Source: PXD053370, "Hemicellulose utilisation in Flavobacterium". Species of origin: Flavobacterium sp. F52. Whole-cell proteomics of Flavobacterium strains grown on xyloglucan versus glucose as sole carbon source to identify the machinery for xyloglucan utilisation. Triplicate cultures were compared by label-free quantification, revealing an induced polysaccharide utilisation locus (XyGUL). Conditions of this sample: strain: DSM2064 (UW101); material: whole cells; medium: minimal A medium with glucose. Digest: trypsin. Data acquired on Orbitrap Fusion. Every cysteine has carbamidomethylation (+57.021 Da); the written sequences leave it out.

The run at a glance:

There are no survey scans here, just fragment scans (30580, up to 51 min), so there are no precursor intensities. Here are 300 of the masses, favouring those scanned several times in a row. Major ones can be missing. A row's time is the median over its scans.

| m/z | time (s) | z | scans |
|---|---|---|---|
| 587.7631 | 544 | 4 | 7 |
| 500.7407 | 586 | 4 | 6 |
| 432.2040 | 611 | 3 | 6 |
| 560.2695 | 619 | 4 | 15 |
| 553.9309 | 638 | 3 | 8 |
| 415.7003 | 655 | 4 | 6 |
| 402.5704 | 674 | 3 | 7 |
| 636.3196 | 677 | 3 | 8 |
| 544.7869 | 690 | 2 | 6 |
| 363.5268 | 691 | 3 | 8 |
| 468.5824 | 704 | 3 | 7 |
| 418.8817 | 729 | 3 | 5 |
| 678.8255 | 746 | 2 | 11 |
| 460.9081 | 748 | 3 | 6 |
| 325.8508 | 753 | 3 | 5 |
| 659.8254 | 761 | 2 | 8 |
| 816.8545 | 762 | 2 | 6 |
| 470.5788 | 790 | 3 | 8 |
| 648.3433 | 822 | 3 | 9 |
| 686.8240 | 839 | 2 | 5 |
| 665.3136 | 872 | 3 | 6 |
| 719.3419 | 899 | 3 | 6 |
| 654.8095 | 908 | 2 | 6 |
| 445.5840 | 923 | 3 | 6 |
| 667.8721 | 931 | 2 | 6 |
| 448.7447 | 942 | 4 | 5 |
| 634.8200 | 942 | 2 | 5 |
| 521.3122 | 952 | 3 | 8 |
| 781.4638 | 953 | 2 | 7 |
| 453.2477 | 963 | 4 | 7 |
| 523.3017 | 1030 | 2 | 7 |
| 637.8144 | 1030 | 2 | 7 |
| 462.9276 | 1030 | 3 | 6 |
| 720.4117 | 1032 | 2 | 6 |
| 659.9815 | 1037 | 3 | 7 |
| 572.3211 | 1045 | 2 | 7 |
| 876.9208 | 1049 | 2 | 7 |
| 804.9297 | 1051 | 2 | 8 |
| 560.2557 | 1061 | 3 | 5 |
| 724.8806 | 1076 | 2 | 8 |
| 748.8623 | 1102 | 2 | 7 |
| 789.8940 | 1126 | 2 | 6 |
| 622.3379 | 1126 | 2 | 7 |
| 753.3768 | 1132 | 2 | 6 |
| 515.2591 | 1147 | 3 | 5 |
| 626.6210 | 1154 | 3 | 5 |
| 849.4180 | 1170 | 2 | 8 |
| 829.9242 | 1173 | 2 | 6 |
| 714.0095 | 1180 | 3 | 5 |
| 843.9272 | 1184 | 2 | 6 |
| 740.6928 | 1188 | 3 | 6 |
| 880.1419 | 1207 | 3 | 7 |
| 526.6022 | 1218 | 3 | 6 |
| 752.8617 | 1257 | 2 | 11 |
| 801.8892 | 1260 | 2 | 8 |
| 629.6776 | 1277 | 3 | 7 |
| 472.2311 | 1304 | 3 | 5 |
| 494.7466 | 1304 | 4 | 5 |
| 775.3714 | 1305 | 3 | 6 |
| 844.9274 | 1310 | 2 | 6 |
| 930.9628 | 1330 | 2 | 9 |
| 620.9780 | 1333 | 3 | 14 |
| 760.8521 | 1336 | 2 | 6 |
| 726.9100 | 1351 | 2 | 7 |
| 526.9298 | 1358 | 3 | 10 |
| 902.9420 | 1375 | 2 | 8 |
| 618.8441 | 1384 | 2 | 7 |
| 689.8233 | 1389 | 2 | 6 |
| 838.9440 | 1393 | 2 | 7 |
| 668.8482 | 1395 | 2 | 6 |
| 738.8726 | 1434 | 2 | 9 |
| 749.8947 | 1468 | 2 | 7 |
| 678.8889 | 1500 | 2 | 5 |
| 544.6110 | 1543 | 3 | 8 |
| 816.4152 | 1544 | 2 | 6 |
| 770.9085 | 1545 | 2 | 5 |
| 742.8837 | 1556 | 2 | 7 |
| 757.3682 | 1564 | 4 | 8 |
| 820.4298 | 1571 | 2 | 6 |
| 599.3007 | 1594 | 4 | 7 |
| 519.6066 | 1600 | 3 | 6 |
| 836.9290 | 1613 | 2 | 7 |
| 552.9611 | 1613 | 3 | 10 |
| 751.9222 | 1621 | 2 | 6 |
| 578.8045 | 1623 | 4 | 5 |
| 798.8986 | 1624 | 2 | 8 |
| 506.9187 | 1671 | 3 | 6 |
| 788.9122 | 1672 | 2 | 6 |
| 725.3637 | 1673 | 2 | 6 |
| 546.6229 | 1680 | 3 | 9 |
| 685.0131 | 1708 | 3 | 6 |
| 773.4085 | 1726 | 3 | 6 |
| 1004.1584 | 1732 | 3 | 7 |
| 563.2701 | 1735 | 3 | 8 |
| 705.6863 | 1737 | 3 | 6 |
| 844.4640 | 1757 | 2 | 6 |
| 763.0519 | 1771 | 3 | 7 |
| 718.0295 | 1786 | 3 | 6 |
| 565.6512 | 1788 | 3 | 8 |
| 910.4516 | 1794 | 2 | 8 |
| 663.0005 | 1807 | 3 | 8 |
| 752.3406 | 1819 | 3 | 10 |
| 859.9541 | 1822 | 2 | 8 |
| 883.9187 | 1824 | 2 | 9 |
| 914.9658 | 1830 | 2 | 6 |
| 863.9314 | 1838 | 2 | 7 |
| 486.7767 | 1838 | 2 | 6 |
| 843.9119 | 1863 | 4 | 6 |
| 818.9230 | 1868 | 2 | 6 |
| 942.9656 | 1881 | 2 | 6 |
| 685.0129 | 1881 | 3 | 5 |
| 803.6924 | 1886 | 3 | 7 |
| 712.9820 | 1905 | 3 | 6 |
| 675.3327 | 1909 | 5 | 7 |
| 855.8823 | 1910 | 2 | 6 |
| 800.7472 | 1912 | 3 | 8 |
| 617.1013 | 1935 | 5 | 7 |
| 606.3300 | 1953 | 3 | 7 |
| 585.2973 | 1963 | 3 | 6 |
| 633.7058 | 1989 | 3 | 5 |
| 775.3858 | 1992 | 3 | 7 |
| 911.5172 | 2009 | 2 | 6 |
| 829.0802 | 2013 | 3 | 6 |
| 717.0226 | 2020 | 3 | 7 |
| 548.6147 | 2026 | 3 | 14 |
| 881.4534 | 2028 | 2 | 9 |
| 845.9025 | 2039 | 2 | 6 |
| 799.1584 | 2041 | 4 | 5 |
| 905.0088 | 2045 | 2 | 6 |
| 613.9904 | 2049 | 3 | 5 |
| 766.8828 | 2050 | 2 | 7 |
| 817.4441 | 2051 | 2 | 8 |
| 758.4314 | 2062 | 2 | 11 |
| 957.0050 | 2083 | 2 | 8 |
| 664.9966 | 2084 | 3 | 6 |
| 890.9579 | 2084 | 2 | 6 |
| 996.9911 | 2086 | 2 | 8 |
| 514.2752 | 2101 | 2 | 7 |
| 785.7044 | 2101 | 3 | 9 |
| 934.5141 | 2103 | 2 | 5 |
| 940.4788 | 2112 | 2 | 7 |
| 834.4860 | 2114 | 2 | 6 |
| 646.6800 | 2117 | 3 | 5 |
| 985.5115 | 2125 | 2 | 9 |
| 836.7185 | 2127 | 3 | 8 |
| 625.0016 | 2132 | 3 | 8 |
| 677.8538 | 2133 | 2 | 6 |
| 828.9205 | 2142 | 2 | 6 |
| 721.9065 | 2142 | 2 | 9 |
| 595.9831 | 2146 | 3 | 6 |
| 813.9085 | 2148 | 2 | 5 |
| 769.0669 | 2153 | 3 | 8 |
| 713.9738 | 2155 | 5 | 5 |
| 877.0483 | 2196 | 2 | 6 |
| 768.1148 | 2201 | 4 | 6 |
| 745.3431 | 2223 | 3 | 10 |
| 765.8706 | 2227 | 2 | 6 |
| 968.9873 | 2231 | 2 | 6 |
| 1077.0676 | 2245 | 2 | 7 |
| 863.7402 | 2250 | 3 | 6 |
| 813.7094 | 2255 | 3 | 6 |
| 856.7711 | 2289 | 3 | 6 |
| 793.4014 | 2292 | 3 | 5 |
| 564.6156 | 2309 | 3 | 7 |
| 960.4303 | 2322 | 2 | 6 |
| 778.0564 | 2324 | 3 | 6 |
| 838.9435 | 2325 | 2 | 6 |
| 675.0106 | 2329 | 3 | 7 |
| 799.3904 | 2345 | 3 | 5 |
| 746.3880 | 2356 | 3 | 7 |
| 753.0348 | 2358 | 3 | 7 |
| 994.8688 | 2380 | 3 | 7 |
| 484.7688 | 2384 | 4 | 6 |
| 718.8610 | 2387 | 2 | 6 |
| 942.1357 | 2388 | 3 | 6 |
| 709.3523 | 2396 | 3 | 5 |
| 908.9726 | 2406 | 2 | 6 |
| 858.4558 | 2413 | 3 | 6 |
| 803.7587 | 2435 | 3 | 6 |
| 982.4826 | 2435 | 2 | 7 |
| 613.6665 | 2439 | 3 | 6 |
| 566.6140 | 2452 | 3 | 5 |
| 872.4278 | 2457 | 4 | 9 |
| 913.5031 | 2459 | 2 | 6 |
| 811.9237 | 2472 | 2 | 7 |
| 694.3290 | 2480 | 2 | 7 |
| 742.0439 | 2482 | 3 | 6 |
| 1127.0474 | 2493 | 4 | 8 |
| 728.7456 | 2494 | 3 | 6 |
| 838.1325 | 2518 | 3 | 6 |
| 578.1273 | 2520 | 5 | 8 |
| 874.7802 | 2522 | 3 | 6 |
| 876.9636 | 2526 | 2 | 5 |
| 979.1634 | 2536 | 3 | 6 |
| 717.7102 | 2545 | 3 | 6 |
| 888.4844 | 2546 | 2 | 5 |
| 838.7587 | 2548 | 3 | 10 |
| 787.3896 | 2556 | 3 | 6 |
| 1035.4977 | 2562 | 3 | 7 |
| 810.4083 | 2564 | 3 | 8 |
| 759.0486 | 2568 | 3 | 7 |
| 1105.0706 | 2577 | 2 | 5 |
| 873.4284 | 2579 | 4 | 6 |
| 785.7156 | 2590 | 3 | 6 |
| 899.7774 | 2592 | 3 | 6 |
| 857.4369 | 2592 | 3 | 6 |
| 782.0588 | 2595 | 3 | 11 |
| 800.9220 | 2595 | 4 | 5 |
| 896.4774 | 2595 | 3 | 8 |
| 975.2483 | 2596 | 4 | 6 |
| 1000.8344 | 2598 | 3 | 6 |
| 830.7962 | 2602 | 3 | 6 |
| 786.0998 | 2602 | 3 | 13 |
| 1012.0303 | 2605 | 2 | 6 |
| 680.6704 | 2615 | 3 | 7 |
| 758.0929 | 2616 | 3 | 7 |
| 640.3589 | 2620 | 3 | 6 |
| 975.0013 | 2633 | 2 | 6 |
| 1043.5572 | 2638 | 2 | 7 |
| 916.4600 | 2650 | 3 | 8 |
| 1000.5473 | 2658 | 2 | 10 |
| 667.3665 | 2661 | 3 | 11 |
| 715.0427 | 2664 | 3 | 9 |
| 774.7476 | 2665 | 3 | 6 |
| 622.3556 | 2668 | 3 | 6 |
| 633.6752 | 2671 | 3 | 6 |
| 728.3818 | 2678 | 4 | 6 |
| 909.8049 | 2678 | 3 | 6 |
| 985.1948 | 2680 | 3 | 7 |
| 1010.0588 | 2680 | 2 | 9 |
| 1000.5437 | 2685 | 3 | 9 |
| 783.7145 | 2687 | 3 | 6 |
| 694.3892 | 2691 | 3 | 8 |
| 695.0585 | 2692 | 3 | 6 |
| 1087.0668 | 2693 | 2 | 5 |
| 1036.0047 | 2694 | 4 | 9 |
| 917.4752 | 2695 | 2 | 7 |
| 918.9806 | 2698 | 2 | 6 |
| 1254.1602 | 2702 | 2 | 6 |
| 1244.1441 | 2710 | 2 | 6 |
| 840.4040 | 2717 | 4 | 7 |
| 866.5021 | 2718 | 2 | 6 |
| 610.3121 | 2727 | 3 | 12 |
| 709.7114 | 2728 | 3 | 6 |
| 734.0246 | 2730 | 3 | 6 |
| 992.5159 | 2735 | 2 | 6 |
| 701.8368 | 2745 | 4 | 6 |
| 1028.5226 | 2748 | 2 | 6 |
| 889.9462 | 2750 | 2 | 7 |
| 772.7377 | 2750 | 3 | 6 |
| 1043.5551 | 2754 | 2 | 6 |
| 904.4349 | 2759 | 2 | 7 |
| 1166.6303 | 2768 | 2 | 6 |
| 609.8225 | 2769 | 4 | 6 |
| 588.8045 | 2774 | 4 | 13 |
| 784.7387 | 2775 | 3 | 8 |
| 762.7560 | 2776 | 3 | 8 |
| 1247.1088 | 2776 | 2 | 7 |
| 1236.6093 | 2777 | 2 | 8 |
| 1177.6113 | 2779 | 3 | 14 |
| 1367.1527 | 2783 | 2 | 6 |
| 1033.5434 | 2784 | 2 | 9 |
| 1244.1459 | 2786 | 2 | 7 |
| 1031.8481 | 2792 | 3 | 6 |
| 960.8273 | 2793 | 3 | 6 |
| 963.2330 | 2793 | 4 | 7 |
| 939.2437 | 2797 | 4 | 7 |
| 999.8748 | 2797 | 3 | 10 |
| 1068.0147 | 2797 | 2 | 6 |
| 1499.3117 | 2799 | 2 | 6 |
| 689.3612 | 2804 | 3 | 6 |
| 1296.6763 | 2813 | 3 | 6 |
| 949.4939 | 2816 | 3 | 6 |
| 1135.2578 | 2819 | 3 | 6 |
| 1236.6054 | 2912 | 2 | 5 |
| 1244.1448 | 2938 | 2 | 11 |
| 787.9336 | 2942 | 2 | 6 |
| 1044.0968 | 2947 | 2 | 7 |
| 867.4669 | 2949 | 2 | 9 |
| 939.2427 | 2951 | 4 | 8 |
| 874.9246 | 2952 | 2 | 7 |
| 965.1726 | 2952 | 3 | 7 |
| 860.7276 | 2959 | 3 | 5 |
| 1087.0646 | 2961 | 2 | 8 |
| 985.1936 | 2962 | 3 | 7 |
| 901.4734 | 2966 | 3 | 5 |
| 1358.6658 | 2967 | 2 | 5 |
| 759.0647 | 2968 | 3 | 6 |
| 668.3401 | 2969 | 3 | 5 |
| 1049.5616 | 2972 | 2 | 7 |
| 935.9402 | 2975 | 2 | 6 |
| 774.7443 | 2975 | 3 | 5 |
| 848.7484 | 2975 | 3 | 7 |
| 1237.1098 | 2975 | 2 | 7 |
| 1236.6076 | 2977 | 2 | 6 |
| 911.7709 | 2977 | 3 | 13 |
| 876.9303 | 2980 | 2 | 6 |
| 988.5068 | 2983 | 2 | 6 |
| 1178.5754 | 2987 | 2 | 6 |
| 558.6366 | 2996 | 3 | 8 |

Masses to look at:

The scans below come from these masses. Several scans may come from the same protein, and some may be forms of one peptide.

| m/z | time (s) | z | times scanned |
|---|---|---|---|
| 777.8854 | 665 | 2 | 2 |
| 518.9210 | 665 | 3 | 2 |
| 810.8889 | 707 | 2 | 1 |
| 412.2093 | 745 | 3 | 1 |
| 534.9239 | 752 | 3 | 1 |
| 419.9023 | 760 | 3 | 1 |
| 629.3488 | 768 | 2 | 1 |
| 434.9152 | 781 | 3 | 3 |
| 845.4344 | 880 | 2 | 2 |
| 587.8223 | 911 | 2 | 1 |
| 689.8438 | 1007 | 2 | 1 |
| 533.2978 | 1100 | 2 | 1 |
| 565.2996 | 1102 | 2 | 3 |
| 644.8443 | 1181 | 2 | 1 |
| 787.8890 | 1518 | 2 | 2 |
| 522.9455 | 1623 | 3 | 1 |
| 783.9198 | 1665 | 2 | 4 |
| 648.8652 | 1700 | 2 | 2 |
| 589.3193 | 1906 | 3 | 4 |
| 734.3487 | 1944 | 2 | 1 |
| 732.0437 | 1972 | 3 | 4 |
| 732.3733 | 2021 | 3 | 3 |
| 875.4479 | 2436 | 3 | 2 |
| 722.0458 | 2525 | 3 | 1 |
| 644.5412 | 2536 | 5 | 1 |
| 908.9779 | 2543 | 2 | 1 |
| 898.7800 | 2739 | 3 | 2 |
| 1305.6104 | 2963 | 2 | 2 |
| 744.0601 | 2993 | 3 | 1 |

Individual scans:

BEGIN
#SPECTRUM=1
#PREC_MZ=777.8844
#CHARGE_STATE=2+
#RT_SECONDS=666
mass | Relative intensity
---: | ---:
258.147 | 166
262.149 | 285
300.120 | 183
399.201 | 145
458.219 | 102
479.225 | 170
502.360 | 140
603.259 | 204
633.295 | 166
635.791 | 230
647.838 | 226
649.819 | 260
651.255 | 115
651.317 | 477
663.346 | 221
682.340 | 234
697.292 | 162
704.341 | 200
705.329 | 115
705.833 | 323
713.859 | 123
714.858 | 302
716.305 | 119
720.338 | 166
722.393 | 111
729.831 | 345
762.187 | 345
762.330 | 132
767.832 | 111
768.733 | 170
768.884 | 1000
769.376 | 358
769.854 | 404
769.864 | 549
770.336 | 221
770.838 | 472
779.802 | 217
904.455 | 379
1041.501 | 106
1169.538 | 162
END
Possible sequences:
1) EKQQHSIFASHDK 90%
Assigned peaks:
  258.147 b2+
  399.201 y3+
  651.317 b5+
  704.341 y6+
  720.338 b6-H2O+
  768.884 parent-H2O++
  769.376 parent-NH3++
  904.455 y8+
  1041.501 y9+

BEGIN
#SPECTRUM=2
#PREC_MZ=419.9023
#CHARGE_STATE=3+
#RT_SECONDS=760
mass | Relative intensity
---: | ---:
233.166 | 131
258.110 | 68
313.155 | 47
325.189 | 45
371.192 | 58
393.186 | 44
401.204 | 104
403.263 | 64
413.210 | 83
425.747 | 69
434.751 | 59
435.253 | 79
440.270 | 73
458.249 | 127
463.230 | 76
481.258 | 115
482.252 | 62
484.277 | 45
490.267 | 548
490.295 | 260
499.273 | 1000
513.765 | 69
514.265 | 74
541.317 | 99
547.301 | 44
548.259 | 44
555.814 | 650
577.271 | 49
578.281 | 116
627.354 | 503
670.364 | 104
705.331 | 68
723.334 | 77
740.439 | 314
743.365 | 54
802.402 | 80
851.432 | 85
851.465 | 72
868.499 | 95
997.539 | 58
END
Possible sequences:
1) FIEQIHSQKK 99%
Assigned peaks:
  233.166 a2+
  371.192 IEQ internal
  403.263 y3+
  425.747 y7-H2O++
  434.751 y7++
  484.277 IEQI internal
  490.267 y8-H2O++
  490.295 y4+
  499.273 y8++
  555.814 y9++
  627.354 y5+
  740.439 y6+
  851.465 y7-NH3+
  868.499 y7+
  997.539 y8+

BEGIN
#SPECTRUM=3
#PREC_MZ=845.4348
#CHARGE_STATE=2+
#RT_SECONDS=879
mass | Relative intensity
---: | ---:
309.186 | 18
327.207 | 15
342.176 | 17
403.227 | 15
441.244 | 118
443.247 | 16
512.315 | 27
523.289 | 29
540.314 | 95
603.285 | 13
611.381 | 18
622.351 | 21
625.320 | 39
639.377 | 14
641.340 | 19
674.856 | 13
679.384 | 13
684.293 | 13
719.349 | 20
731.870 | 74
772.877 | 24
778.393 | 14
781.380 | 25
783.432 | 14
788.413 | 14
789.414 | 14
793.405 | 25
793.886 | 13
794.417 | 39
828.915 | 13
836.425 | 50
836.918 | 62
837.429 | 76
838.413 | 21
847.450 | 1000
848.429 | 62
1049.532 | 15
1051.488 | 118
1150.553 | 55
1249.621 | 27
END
Possible sequences:
1) NLNVVVGSEHTHGAQK 99%
Assigned peaks:
  342.176 b3+
  403.227 y4+
  441.244 b4+
  512.315 a5+
  523.289 b5-NH3+
  540.314 b5+
  611.381 a6+
  622.351 b6-NH3+
  625.320 y12++
  639.377 b6+
  641.340 y6+
  674.856 y13++
  731.870 y14++
  778.393 y7+
  783.432 b8+
  788.413 y15++
  836.425 parent-H2O++
  836.918 parent-NH3++
  1049.532 b10+
  1051.488 y10+
  1150.553 y11+
  1249.621 y12+

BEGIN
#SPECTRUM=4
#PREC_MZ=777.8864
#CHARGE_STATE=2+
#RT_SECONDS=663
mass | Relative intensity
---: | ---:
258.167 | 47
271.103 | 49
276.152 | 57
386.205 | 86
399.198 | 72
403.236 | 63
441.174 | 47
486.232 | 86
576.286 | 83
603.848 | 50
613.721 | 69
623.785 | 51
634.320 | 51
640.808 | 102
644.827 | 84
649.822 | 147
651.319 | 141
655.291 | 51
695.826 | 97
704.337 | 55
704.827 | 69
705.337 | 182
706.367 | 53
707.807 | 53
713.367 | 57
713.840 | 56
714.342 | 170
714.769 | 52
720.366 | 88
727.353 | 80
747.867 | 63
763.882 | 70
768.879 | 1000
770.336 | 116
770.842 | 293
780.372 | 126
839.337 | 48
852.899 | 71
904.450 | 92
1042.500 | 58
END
Same precursor as scan 1 and at about the same time. Shared peaks include scan 1's b5+, y3+, y6+ and y8+.
Possible sequences:
1) EKQQHSIFASHDK 99%
Assigned peaks:
  386.205 b3+
  399.198 y3+
  486.232 y4+
  576.286 y10-H2O++
  640.808 y11-NH3++
  651.319 b5+
  695.826 b12-H2O++
  704.337 y6+
  704.827 b12++
  713.367 y12++
  768.879 parent-H2O++
  904.450 y8+

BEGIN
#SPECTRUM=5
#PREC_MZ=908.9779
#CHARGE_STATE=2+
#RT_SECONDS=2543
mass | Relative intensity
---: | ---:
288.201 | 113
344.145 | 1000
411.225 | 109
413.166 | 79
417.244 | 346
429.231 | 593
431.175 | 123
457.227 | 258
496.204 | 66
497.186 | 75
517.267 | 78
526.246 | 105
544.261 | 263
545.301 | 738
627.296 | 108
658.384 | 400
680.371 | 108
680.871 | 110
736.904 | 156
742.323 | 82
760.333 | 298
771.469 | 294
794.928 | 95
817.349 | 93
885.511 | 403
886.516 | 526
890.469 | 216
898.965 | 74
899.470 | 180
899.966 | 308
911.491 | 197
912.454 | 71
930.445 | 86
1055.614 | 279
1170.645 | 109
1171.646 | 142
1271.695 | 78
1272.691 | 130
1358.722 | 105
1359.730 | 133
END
Possible sequences:
1) MASGSLGQGLSVALGAAQAK 30%
2) KWNEMEIIAIEALEK 10%
Assigned peaks (first sequence):
  417.244 y4+
  545.301 y6+
  658.384 y7+
  899.966 parent-H2O++
Probably mixed in: LDDISTDGLNLIQEIR/2 at m/z 907.97, with y2+ 288.201, b3+ 344.145, b4+ 457.227, b5+ 544.261, b7+ 760.333, y6+ 771.469, y7+ 885.511, b9+ 930.445, y9+ 1055.614, y10+ 1170.645, y11+ 1271.695, y12+ 1358.722

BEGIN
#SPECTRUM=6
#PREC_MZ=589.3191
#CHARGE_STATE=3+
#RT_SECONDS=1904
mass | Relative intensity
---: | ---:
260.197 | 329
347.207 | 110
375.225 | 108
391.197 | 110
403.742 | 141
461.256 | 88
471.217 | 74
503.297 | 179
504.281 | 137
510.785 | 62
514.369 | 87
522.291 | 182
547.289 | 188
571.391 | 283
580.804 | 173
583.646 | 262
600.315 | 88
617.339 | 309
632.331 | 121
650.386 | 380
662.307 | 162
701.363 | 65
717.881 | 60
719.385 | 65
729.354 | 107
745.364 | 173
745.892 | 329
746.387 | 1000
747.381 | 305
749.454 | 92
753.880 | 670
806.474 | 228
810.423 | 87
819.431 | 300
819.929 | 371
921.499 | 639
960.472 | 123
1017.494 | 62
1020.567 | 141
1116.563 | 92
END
Possible sequences:
1) KFGGINEVDGVKFDLK 99%
Assigned peaks:
  260.197 y2+
  375.225 y3+
  391.197 KFD internal
  403.742 y7++
  461.256 y8++
  503.297 b5+
  504.281 y4-H2O+
  510.785 y9++
  522.291 y4+
  583.646 parent-NH3+++
  600.315 b6-NH3+
  617.339 b6+
  632.331 y11++
  650.386 y5+
  729.354 b7-NH3+
  745.364 b14-NH3++
  745.892 y14++
  746.387 b7+
  749.454 y6+
  753.880 b14++
  806.474 y7+
  810.423 b15++
  819.431 y15++
  819.929 y15++ 13C
  921.499 y8+
  960.472 b9+
  1017.494 b10+
  1020.567 y9+
  1116.563 b11+

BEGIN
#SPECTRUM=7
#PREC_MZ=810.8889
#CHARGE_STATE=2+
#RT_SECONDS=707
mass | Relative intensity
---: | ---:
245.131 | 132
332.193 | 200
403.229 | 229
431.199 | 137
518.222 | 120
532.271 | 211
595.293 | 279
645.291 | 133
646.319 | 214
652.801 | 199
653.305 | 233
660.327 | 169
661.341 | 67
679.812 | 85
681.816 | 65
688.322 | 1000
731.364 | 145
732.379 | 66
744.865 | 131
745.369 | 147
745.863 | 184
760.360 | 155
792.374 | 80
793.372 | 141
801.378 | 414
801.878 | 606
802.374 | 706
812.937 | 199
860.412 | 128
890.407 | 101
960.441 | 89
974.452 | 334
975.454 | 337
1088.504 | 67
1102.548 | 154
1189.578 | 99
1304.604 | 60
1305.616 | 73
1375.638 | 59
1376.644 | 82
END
Possible sequences:
1) MIADSKNEAQEAGQK picked at isotope +1 90%
Source protein: ATP synthase subunit b (atpF, A0A444W1Z7, Flavobacterium anhuiense)
Assigned peaks:
  245.131 b2+
  332.193 y3+
  403.229 y4+
  431.199 b4+
  518.222 b5+
  532.271 y5+
  595.293 y11++
  646.319 b6+
  652.801 y12++
  653.305 y12++ 13C
  660.327 y6+
  679.812 y13-NH3++
  688.322 y13++
  731.364 y7+
  744.865 y14++
  745.369 y14++ 13C
  760.360 b7+
  801.378 parent-H2O++
  801.878 parent-NH3++
  802.374 parent-NH3++ 13C
  860.412 y8+
  960.441 b9+
  974.452 y9+
  975.454 y9+ 13C
  1088.504 b10+
  1102.548 y10+
  1189.578 y11+
  1304.604 y12+
  1305.616 y12+ 13C
  1375.638 y13+
  1376.644 y13+ 13C

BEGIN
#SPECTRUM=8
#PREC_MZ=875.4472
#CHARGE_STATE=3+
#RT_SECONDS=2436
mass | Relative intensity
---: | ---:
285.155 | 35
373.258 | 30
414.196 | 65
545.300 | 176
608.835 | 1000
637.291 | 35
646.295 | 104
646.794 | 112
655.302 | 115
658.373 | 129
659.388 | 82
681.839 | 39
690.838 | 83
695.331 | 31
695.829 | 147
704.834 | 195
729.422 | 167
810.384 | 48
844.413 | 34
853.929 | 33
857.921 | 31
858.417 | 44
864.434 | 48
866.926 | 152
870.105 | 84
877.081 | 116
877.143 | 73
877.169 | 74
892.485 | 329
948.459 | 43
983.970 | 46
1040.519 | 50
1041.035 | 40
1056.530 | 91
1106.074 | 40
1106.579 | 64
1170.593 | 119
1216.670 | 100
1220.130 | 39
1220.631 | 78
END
Possible sequences: no peptide assigned

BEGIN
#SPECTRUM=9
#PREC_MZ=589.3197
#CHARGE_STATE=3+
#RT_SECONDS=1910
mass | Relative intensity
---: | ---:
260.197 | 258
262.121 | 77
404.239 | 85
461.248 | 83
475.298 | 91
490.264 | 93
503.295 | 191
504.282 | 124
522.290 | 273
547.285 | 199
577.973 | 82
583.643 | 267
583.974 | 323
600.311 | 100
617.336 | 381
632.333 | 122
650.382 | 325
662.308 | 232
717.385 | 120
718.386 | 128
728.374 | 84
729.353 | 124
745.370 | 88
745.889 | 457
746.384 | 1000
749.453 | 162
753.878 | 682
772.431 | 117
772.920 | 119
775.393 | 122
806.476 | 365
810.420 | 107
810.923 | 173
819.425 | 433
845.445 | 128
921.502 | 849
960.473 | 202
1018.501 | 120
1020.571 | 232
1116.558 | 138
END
Same precursor as scan 6 and at about the same time. Recurring here: that scan's y6+, y7+, y8+, y8++, y9+, y11++, y14++ and y15++.
Possible sequences:
1) KFGGINEVDGVKFDLK 99%
Assigned peaks:
  260.197 y2+
  461.248 y8++
  475.298 a5+
  490.264 VKFD internal
  503.295 b5+
  504.282 y4-H2O+
  522.290 y4+
  583.643 parent-NH3+++
  583.974 parent-NH3+++ 13C
  600.311 b6-NH3+
  617.336 b6+
  632.333 y11++
  650.382 y5+
  717.385 y13++
  718.386 a7+
  728.374 b7-H2O+
  729.353 b7-NH3+
  745.370 b14-NH3++
  745.889 y14++
  746.384 b7+
  749.453 y6+
  753.878 b14++
  806.476 y7+
  810.420 b15++
  810.923 y15-NH3++
  819.425 y15++
  845.445 b8+
  921.502 y8+
  960.473 b9+
  1020.571 y9+
  1116.558 b11+

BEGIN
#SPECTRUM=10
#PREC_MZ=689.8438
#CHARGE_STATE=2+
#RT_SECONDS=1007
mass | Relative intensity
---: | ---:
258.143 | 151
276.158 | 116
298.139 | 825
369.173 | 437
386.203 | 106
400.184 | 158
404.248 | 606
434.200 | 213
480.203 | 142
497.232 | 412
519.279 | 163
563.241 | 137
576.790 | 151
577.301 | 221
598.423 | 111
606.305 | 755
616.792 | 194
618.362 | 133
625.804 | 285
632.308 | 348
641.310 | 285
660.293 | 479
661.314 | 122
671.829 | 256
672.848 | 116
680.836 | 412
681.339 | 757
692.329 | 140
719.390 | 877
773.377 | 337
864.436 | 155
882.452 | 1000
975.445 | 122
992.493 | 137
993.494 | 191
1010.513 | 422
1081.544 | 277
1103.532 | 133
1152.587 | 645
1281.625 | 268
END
Possible sequences:
1) PEAAQYISDKEK 99%
Assigned peaks:
  258.143 y2-H2O+
  276.158 y2+
  298.139 b3+
  369.173 b4+
  400.184 EAAQ internal
  404.248 y3+
  434.200 AAQY internal
  480.203 b5-NH3+
  497.232 b5+
  519.279 y4+
  576.790 y10++
  606.305 y5+
  616.792 b11++
  632.308 y11-H2O++
  641.310 y11++
  660.293 b6+
  680.836 parent-H2O++
  681.339 parent-NH3++
  719.390 y6+
  773.377 b7+
  864.436 y7-H2O+
  882.452 y7+
  975.445 b9+
  992.493 y8-H2O+
  993.494 y8-NH3+
  1010.513 y8+
  1081.544 y9+
  1103.532 b10+
  1152.587 y10+
  1281.625 y11+

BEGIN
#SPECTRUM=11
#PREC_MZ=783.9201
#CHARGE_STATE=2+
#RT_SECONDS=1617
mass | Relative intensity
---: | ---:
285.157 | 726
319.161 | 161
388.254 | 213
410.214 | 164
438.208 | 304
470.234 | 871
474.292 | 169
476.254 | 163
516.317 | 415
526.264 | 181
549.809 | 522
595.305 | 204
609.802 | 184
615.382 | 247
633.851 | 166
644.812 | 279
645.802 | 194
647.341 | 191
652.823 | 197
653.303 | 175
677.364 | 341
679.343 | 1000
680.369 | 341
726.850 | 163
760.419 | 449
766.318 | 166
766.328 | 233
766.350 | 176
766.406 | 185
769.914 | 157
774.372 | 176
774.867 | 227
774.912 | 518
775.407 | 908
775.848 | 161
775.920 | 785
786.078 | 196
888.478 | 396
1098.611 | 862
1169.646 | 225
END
Possible sequences:
1) VNSHSQWLVQIQK 99%
Source protein: DUF349 domain containing protein (NU08_3842, A0A444VTU9, Flavobacterium anhuiense)
Assigned peaks:
  388.254 y3+
  410.214 a4+
  438.208 b4+
  516.317 y4+
  526.264 b9++
  615.382 y5+
  633.851 y10++
  653.303 b6+
  677.364 y11++
  774.912 parent-H2O++
  775.407 parent-NH3++
Probably mixed in: NAVNAPIQGSAADVIK/2 at m/z 784.42, with b3+ 285.157, b5+ 470.234, y4+ 474.292, b7+ 680.369, y8+ 760.419, y9+ 888.478, y11+ 1098.611, y12+ 1169.646

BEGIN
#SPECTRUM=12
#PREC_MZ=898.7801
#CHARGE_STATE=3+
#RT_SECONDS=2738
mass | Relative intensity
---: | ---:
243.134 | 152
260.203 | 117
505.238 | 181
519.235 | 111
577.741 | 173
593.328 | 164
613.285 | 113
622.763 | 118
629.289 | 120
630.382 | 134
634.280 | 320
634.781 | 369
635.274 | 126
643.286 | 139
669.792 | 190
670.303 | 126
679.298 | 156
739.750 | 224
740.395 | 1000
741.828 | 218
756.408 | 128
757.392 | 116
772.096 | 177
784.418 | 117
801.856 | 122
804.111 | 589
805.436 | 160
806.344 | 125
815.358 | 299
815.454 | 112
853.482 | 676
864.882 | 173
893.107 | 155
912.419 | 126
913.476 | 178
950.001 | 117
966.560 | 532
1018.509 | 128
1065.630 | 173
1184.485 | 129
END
Possible sequences:
1) IEADNHDELFTASGEVLLFEGFLK 90%
Assigned peaks:
  243.134 b2+
  519.235 b9++
  593.328 y5+
  634.280 b11-H2O++
  634.781 b11-NH3++
  643.286 b11++
  669.792 b12-H2O++
  670.303 b12-NH3++
  740.395 y6+
  741.828 b14-H2O++
  806.344 b15-H2O++
  815.358 b15++
  853.482 y7+
  864.882 b16++
  893.107 parent-NH3+++
  912.419 b17-H2O++
  966.560 y8+
  1065.630 y9+

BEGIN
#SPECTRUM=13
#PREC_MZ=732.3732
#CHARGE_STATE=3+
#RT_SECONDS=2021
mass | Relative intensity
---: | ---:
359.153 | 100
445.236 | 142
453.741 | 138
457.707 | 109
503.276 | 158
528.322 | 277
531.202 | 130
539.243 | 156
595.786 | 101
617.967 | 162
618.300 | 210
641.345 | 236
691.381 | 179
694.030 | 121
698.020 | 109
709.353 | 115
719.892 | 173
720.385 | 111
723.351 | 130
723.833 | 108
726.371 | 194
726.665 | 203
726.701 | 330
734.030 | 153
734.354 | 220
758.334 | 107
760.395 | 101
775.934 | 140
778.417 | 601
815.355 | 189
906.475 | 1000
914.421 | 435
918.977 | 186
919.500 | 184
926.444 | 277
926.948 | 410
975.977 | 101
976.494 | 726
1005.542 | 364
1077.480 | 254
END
Possible sequences:
1) DKDGN[+0.9840]NLGVYLVQSYRPAGK 85%
2) DKDGNN[+0.9840]LGVYLVQSYRPAGK 10%
Assigned peaks (first sequence):
  359.153 b3+
  453.741 y8++
  457.707 b9++
  503.276 y9++
  528.322 y5+
  531.202 b5+
  539.243 b10++
  595.786 b11++
  641.345 y11++
  691.381 y6+
  694.030 y19+++
  709.353 b13++
  726.371 parent-H2O+++
  726.701 parent-NH3+++
  758.334 b7+
  775.934 y14++
  778.417 y7+
  815.355 b8+
  906.475 y8+
  914.421 b9+
  918.977 y17++
  976.494 y18++
  1005.542 y9+
  1077.480 b10+

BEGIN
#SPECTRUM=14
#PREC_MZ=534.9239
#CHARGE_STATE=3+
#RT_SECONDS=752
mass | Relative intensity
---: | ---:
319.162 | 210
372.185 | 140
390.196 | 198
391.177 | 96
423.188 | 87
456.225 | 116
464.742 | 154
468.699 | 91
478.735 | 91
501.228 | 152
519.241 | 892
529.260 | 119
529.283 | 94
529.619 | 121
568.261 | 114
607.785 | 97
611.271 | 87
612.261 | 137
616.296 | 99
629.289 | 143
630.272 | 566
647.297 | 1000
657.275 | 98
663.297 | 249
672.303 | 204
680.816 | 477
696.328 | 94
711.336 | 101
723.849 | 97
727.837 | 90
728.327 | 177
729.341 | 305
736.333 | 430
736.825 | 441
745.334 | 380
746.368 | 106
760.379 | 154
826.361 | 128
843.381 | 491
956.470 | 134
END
Possible sequences:
1) LEEKNDNLQEADGK 99%
Source protein: DUF349 domain containing protein (NU08_3842, A0A444VTU9, Flavobacterium anhuiense)
Assigned peaks:
  319.162 y3+
  372.185 y4-H2O+
  390.196 y4+
  478.735 b8++
  501.228 y5-H2O+
  519.241 y5+
  607.785 y11-NH3++
  616.296 y11++
  629.289 y6-H2O+
  630.272 y6-NH3+
  647.297 y6+
  672.303 y12-NH3++
  680.816 y12++
  711.336 b6-H2O+
  729.341 b6+
  736.333 y13-H2O++
  736.825 y13-NH3++
  745.334 y13++
  760.379 y7+
  826.361 b7-NH3+
  843.381 b7+
  956.470 b8+

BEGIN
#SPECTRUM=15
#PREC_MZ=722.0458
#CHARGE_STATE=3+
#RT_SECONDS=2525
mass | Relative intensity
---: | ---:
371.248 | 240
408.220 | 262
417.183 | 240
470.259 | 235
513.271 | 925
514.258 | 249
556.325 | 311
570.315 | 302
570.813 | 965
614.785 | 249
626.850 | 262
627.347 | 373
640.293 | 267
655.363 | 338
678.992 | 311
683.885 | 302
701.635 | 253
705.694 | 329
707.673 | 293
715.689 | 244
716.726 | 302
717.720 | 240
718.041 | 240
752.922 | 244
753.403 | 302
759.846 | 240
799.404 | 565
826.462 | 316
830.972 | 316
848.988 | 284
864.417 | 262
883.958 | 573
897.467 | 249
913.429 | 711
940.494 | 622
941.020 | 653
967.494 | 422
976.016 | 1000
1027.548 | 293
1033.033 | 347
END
Possible sequences:
1) VNAILERDNILNYVENFK 90%
Assigned peaks:
  408.220 y3+
  513.271 b9++
  514.258 LERD internal
  570.315 y9++
  799.404 y6+
  883.958 y14++
  913.429 y7+
  940.494 y15++
  967.494 y16-NH3++
  976.016 y16++
  1033.033 y17++

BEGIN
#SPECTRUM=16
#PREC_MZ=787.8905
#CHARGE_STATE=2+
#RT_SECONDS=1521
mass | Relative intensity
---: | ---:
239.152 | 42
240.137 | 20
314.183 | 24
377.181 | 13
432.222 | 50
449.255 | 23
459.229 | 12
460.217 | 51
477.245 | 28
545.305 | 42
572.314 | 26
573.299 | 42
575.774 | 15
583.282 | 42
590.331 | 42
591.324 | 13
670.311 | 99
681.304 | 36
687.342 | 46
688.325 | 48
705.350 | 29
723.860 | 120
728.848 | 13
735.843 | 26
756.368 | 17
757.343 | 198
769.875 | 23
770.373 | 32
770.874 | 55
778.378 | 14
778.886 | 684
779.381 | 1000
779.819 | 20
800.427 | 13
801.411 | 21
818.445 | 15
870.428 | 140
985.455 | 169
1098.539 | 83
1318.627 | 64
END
Possible sequences:
1) QKGYLDLSSSYTGR 99%
Assigned peaks:
  239.152 b2-H2O+
  240.137 b2-NH3+
  314.183 b3+
  459.229 b4-H2O+
  460.217 b4-NH3+
  477.245 b4+
  572.314 b5-H2O+
  573.299 b5-NH3+
  583.282 y5+
  590.331 b5+
  670.311 y6+
  687.342 b6-H2O+
  688.325 b6-NH3+
  705.350 b6+
  723.860 y13++
  757.343 y7+
  778.886 parent-H2O++
  779.381 parent-NH3++
  800.427 b7-H2O+
  801.411 b7-NH3+
  818.445 b7+
  870.428 y8+
  985.455 y9+
  1098.539 y10+
  1318.627 y12+

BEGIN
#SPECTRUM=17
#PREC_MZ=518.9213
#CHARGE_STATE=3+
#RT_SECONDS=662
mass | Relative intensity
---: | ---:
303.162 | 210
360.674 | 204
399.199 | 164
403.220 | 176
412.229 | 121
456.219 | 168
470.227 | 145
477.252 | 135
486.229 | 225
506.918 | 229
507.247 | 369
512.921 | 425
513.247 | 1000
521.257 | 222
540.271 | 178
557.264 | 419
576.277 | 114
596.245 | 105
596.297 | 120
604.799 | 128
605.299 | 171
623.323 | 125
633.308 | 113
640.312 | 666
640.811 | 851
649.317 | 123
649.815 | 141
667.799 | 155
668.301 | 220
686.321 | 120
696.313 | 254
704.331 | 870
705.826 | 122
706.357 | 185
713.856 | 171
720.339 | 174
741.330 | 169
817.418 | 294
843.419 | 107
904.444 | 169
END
The same neutral mass as scan 1, in a different charge state and at about the same time. The peaks in common include that scan's y3+, y6+ and y8+.
Possible sequences:
1) EKQQHSIFASHDK 90%
Assigned peaks:
  360.674 b6-H2O++
  399.199 y3+
  486.229 y4+
  512.921 parent-H2O+++
  513.247 parent-NH3+++
  521.257 y9++
  557.264 y5+
  576.277 y10-H2O++
  633.308 b5-H2O+
  640.312 y11-H2O++
  640.811 y11-NH3++
  649.317 y11++
  649.815 y11++ 13C
  686.321 y6-H2O+
  696.313 b12-NH3++
  704.331 y6+
  720.339 b6-H2O+
  817.418 y7+
  904.444 y8+

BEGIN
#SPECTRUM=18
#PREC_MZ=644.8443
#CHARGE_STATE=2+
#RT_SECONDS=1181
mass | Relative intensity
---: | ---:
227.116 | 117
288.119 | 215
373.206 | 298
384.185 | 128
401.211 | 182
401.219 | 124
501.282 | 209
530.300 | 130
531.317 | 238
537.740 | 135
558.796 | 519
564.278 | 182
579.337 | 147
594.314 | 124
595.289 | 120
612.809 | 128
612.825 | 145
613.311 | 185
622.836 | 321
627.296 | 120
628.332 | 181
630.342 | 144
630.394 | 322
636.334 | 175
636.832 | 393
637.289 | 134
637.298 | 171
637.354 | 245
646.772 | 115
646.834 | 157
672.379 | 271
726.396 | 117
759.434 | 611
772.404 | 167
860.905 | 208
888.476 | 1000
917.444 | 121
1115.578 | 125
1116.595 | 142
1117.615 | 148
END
Possible sequences:
1) TADIEEVEKVR 90%
Assigned peaks:
  288.119 b3+
  501.282 y8++
  531.317 y4+
  558.796 y9++
  594.314 y10++
  630.394 y5+
  636.334 parent-NH3++
  759.434 y6+
  888.476 y7+
  1116.595 y9+

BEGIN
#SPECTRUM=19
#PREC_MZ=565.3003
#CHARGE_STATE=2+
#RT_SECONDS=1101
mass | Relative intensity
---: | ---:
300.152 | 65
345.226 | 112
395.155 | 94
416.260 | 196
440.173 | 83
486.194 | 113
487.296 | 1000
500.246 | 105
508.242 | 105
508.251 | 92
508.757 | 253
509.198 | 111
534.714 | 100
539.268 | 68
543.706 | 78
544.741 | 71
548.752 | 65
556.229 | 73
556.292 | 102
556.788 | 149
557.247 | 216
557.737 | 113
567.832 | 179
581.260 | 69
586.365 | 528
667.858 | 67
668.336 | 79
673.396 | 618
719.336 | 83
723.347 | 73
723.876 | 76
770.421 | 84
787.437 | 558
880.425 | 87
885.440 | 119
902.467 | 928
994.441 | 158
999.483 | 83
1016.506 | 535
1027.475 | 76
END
Possible sequences:
1) INDNSVAAGIR 99%
Assigned peaks:
  345.226 y3+
  416.260 y4+
  440.173 b4-NH3+
  487.296 y5+
  500.246 y10-NH3++
  508.757 y10++
  556.292 parent-H2O++
  556.788 parent-NH3++
  586.365 y6+
  673.396 y7+
  787.437 y8+
  885.440 y9-NH3+
  902.467 y9+
  999.483 y10-NH3+
  1016.506 y10+

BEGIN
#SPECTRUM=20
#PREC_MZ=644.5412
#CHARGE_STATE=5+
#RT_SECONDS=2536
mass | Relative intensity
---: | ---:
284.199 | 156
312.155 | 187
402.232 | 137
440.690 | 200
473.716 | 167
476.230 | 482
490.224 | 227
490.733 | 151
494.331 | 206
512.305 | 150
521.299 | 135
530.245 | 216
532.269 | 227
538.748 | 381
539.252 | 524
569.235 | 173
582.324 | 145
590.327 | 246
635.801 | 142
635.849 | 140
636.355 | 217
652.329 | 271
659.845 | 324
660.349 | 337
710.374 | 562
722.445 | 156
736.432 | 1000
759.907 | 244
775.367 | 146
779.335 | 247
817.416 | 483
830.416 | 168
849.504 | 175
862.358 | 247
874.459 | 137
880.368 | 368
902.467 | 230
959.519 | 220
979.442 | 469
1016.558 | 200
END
Possible sequences:
1) DSEVHPNTVPIILGLDVTGSMGHIPHELIK 90%
Assigned peaks:
  440.690 b8++
  490.224 b9++
  494.331 PIILG internal
  530.245 b10-NH3++
  538.748 b10++
  590.327 PHELI internal
  659.845 y12++
  660.349 y12++ 13C
  710.374 y13++
  736.432 y6+
  759.907 y14++
  779.335 b7+
  817.416 y15++
  849.504 y7+
  862.358 b8-H2O+
  880.368 b8+
  902.467 y17++
  979.442 b9+

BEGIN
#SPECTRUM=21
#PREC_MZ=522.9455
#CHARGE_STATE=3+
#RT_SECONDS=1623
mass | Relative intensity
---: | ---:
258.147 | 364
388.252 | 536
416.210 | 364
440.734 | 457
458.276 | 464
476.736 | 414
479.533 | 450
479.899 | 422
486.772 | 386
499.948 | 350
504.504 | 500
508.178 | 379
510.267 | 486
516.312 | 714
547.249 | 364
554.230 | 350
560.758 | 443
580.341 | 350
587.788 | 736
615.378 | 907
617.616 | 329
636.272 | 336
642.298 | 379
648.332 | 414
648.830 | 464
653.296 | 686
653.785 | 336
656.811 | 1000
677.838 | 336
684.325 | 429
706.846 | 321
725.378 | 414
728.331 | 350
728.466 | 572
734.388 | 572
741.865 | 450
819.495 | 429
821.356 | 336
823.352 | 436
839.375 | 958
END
The same neutral mass as scan 11, at another charge and at about the same time. The peaks in common include that scan's b6+, y3+, y4+ and y5+.
Possible sequences:
1) VNSHSQWLVQIQK 90%
Source protein: DUF349 domain containing protein (NU08_3842, A0A444VTU9, Flavobacterium anhuiense)
Assigned peaks:
  258.147 y2-NH3+
  388.252 y3+
  476.736 b8++
  516.312 y4+
  615.378 y5+
  636.272 b6-NH3+
  653.296 b6+
  725.378 y12-H2O++
  728.466 y6+
  734.388 y12++
  821.356 b7-H2O+
  839.375 b7+

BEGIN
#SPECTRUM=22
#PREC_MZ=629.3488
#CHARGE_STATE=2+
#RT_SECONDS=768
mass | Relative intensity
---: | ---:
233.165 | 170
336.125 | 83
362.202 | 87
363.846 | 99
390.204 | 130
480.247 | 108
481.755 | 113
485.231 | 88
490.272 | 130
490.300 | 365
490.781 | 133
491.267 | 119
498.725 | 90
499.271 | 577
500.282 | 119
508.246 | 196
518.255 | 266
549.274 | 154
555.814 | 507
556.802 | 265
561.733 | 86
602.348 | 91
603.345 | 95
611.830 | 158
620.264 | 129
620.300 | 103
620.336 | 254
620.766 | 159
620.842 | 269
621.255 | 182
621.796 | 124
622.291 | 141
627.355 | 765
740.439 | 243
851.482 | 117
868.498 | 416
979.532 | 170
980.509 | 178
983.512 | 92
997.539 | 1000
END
Same neutral mass as scan 2, in a different charge state and at about the same time. Shared peaks include scan 2's y4+, y5+, y6+, y7+, y8+, y8++ and y9++.
Possible sequences:
1) FIEQIHSQKK 99%
Assigned peaks:
  233.165 a2+
  362.202 a3+
  390.204 b3+
  490.272 y8-H2O++
  490.300 y4+
  499.271 y8++
  518.255 b4+
  555.814 y9++
  620.336 parent-H2O++
  620.842 parent-NH3++
  627.355 y5+
  740.439 y6+
  851.482 y7-NH3+
  868.498 y7+
  979.532 y8-H2O+
  980.509 y8-NH3+
  997.539 y8+

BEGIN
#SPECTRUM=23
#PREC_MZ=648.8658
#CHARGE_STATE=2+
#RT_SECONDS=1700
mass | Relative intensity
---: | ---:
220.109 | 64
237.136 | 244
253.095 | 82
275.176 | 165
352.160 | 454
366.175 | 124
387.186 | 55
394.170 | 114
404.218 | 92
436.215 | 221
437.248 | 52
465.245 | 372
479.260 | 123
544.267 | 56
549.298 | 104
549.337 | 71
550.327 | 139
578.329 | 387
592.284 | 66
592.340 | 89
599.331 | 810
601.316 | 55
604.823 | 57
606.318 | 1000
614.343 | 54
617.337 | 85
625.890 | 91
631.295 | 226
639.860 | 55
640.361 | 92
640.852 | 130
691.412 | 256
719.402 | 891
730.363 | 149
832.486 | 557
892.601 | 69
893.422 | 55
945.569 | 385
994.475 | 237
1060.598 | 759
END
Possible sequences:
1) VHDLLIGISSSR 99%
Assigned peaks:
  237.136 b2+
  253.095 HD internal
  352.160 b3+
  366.175 HDL internal
  436.215 y4+
  437.248 a4+
  465.245 b4+
  479.260 HDLL internal
  549.298 y5+
  578.329 b5+
  599.331 y11++
  606.318 y6+
  639.860 parent-H2O++
  691.412 b6+
  719.402 y7+
  832.486 y8+
  945.569 y9+
  1060.598 y10+

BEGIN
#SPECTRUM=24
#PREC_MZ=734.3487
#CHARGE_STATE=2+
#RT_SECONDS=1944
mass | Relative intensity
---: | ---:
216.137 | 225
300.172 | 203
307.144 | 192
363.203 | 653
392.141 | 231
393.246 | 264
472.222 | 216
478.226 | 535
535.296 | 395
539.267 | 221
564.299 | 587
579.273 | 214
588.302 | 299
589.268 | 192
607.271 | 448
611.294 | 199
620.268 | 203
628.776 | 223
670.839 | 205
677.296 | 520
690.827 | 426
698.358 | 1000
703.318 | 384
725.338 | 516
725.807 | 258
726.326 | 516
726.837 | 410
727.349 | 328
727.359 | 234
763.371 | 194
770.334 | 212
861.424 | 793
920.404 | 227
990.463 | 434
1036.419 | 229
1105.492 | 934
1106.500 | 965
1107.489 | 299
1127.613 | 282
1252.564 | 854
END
Possible sequences:
1) SKFDEYYNVFR 99%
Source protein: DUF349 domain containing protein (NU08_3842, A0A444VTU9, Flavobacterium anhuiense)
Assigned peaks:
  216.137 b2+
  363.203 b3+
  478.226 b4+
  535.296 y4+
  579.273 a5+
  589.268 b5-H2O+
  607.271 b5+
  690.827 y10++
  698.358 y5+
  725.338 parent-H2O++
  770.334 b6+
  861.424 y6+
  990.463 y7+
  1105.492 y8+
  1106.500 y8+ 13C
  1252.564 y9+

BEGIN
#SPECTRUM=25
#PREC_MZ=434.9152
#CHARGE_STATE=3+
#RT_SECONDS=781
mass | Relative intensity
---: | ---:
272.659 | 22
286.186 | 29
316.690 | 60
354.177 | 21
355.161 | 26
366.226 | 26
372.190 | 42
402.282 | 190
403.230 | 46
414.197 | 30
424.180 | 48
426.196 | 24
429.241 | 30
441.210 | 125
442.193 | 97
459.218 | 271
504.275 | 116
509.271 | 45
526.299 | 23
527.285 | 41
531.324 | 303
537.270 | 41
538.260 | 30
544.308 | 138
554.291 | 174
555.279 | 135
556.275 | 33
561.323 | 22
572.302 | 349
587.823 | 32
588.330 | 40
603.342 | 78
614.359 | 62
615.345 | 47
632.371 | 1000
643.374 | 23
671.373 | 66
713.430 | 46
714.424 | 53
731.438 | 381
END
Possible sequences:
1) KENSIVTEVRK 99%
Source protein: DUF349 domain containing protein (NU08_3842, A0A444VTU9, Flavobacterium anhuiense)
Assigned peaks:
  286.186 y2-NH3+
  316.690 y5++
  354.177 b3-H2O+
  355.161 b3-NH3+
  366.226 y6++
  372.190 b3+
  402.282 y3+
  429.241 parent-NH3+++
  441.210 b4-H2O+
  442.193 b4-NH3+
  459.218 b4+
  531.324 y4+
  544.308 a5+
  554.291 b5-H2O+
  555.279 b5-NH3+
  572.302 b5+
  587.823 y10++
  588.330 y10++ 13C
  614.359 y5-H2O+
  615.345 y5-NH3+
  632.371 y5+
  643.374 a6+
  671.373 b6+
  713.430 y6-H2O+
  731.438 y6+

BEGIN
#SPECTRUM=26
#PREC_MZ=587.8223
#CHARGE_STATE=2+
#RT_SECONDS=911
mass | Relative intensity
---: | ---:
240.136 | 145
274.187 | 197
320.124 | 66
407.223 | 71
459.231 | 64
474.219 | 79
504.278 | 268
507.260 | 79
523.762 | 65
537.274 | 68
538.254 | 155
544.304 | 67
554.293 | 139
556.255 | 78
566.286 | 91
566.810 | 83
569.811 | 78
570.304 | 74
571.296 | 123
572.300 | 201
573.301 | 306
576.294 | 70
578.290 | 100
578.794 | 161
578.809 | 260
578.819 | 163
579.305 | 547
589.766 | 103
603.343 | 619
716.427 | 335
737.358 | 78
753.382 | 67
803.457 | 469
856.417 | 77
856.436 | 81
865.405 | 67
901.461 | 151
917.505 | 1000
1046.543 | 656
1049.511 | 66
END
Relative to scan 25, the neutral mass is about 128.09 Da lighter. Shared peaks include that scan's b5+. Moved by the same mass: that scan's y3+ to 274.187 (y2+ here), y5+ to 504.278 (y4+ here), y6+ to 603.343 (y5+ here).
Possible sequences:
1) KENSIVTEVR 99%
Source protein: DUF349 domain containing protein (NU08_3842, A0A444VTU9, Flavobacterium anhuiense)
Assigned peaks:
  240.136 b2-H2O+
  274.187 y2+
  504.278 y4+
  544.304 a5+
  554.293 b5-H2O+
  572.300 b5+
  578.819 parent-H2O++
  579.305 parent-NH3++
  603.343 y5+
  716.427 y6+
  803.457 y7+
  901.461 b8+
  917.505 y8+
  1046.543 y9+

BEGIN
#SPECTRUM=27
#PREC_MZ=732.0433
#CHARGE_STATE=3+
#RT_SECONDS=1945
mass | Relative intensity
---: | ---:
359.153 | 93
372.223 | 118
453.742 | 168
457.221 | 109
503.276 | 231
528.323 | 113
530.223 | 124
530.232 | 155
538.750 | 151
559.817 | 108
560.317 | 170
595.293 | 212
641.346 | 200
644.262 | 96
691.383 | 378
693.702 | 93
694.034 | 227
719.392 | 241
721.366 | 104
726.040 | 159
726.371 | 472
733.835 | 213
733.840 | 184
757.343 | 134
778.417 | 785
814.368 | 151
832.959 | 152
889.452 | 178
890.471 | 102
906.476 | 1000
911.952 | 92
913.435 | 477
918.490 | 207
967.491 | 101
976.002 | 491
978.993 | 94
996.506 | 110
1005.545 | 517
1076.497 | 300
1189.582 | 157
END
Compared with scan 13, the neutral mass is about 0.99 Da lighter. The peaks in common include scan 13's y5+, y6+, y7+, y8+, y8++, y9+, y9++ and y11++. Shifted by that mass, divided by the ion's charge: scan 13's b5+ to 530.223, b7+ to 757.343, b8+ to 814.368, b9+ to 913.435, b9++ to 457.221.
Possible sequences:
1) DKDGNNLGVYLVQSYRPAGK 99%
Assigned peaks:
  359.153 b3+
  372.223 y4+
  453.742 y8++
  457.221 b9++
  503.276 y9++
  528.323 y5+
  530.223 b5+
  538.750 b10++
  559.817 y10++
  595.293 b11++
  641.346 y11++
  644.262 b6+
  691.383 y6+
  693.702 y19+++
  694.034 y19+++ 13C
  719.392 y13++
  726.040 parent-H2O+++
  726.371 parent-NH3+++
  757.343 b7+
  778.417 y7+
  814.368 b8+
  832.959 y15++
  889.452 y8-NH3+
  906.476 y8+
  911.952 b16++
  913.435 b9+
  918.490 y17++
  967.491 y18-NH3++
  976.002 y18++
  1005.545 y9+
  1076.497 b10+
  1189.582 b11+

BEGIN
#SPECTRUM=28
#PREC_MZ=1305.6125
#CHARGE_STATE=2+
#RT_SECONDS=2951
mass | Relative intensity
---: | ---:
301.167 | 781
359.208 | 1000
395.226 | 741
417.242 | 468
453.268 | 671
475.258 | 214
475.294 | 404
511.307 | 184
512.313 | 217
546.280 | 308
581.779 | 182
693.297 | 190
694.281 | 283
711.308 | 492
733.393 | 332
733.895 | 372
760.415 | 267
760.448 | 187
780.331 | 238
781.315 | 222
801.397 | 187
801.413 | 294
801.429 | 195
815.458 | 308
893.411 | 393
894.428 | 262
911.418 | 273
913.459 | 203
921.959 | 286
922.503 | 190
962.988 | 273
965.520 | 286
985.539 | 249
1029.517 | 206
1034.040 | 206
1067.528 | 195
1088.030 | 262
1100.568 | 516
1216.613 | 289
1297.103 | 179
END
Possible sequences:
1) NNTFYASLGYYTDPGWTIADNVK 90%
Assigned peaks:
  475.258 y4+
  546.280 y5+
  693.297 b6-H2O+
  694.281 b6-NH3+
  711.308 b6+
  760.415 y7+
  780.331 b7-H2O+
  781.315 b7-NH3+
  893.411 b8-H2O+
  911.418 b8+
  1067.528 y19++
  1100.568 y10+
  1297.103 parent-NH3++

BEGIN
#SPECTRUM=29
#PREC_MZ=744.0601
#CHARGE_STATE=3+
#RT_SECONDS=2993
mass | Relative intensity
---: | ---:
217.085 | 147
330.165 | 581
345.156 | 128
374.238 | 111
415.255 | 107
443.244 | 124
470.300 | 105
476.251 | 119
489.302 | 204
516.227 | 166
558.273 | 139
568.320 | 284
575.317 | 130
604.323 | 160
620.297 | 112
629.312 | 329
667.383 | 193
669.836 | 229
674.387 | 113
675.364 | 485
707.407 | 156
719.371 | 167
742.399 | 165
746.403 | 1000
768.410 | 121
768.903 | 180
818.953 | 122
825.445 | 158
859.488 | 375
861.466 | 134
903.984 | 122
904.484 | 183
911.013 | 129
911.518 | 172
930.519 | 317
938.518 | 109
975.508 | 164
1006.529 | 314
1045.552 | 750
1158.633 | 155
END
Possible sequences: unassigned
Seems to contain ions of: SELIDAIAADAGITK/2 at m/z 744.40, with b3+ 330.165, y5+ 489.302, b5+ 558.273, b6+ 629.312, y7+ 675.364, b7+ 742.399, y8+ 746.403, y9+ 859.488, y10+ 930.519, y11+ 1045.552, y12+ 1158.633

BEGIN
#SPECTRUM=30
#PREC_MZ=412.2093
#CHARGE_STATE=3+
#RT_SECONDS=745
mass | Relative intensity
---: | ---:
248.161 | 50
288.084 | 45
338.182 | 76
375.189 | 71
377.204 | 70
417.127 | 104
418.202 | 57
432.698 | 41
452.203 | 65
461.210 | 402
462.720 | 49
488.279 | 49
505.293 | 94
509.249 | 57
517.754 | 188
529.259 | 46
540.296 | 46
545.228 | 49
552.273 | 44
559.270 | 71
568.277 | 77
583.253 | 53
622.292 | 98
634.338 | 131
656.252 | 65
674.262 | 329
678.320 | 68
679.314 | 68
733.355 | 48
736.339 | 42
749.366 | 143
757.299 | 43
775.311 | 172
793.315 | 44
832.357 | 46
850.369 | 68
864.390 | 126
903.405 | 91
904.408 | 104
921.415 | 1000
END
Possible sequences:
1) VTLGDDEKETK 99%
Assigned peaks:
  248.161 y2+
  288.084 GDD internal
  375.189 y6++
  377.204 y3+
  417.127 GDDE internal
  432.698 y7++
  452.203 y8-H2O++
  461.210 y8++
  488.279 y4-NH3+
  505.293 y4+
  509.249 y9-NH3++
  517.754 y9++
  559.270 y10-H2O++
  568.277 y10++
  634.338 y5+
  749.366 y6+
  864.390 y7+
  903.405 y8-H2O+
  904.408 y8-H2O+ 13C
  921.415 y8+

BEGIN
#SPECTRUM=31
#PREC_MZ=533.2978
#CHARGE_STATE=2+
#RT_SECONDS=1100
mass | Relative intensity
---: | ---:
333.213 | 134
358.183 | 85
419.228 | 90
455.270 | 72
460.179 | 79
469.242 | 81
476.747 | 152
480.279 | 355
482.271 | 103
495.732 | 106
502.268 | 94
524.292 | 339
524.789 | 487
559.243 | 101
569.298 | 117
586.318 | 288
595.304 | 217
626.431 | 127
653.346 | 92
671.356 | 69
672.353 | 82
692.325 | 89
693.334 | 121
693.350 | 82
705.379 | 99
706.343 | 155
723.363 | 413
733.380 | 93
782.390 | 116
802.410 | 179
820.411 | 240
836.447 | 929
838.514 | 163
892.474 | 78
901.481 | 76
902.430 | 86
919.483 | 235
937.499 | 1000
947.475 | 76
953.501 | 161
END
Possible sequences:
1) KTLQDFSVK 99%
Assigned peaks:
  333.213 y3+
  358.183 b6-H2O++
  469.242 y8++
  480.279 y4+
  524.292 parent-H2O++
  524.789 parent-NH3++
  569.298 b5-NH3+
  586.318 b5+
  595.304 y5+
  706.343 y6-NH3+
  723.363 y6+
  733.380 b6+
  802.410 b7-H2O+
  820.411 b7+
  836.447 y7+
  901.481 b8-H2O+
  919.483 b8+
  937.499 y8+

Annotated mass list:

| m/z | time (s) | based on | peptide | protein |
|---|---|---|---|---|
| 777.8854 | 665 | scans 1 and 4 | EKQQHSIFASHDK | - |
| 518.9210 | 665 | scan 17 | EKQQHSIFASHDK | - |
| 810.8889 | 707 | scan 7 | MIADSKNEAQEAGQK picked at isotope +1 | atpF |
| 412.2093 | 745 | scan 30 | VTLGDDEKETK | - |
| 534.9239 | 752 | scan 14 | LEEKNDNLQEADGK | DUF349 domain containing protein (A0A444VTU9) |
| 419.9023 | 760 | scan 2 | FIEQIHSQKK | - |
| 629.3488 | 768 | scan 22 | FIEQIHSQKK | - |
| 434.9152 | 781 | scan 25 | KENSIVTEVRK | DUF349 domain containing protein (A0A444VTU9) |
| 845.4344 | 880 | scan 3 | NLNVVVGSEHTHGAQK | - |
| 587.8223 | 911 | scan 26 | KENSIVTEVR | DUF349 domain containing protein (A0A444VTU9) |
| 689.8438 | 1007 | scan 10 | PEAAQYISDKEK | - |
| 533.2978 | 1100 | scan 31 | KTLQDFSVK | - |
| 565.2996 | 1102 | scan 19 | INDNSVAAGIR | - |
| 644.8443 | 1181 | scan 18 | TADIEEVEKVR | - |
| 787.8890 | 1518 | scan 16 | QKGYLDLSSSYTGR | - |
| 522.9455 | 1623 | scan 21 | VNSHSQWLVQIQK | DUF349 domain containing protein (A0A444VTU9) |
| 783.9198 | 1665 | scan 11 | VNSHSQWLVQIQK | DUF349 domain containing protein (A0A444VTU9) |
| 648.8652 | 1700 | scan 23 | VHDLLIGISSSR | - |
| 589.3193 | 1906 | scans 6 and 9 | KFGGINEVDGVKFDLK | - |
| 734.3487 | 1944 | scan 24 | SKFDEYYNVFR | DUF349 domain containing protein (A0A444VTU9) |
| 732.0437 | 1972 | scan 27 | DKDGNNLGVYLVQSYRPAGK | - |
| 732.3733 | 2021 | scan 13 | DKDGN[+0.9840]NLGVYLVQSYRPAGK (site uncertain) | - |
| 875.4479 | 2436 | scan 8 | no label | - |
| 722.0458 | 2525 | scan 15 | VNAILERDNILNYVENFK | - |
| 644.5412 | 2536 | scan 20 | DSEVHPNTVPIILGLDVTGSMGHIPHELIK | - |
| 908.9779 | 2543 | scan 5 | MASGSLGQGLSVALGAAQAK (only a guess) | - |
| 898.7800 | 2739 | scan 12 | IEADNHDELFTASGEVLLFEGFLK | - |
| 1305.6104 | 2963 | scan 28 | NNTFYASLGYYTDPGWTIADNVK | - |
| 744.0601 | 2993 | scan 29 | no label | - |

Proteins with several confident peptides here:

- Scans 11, 14, 21, 24, 25 and 26: 5 peptides of DUF349 domain containing protein (NU08_3842, A0A444VTU9, Flavobacterium anhuiense). These scans cover residues 2-15, 156-166, 358-370 and 624-634 of its 659 residues.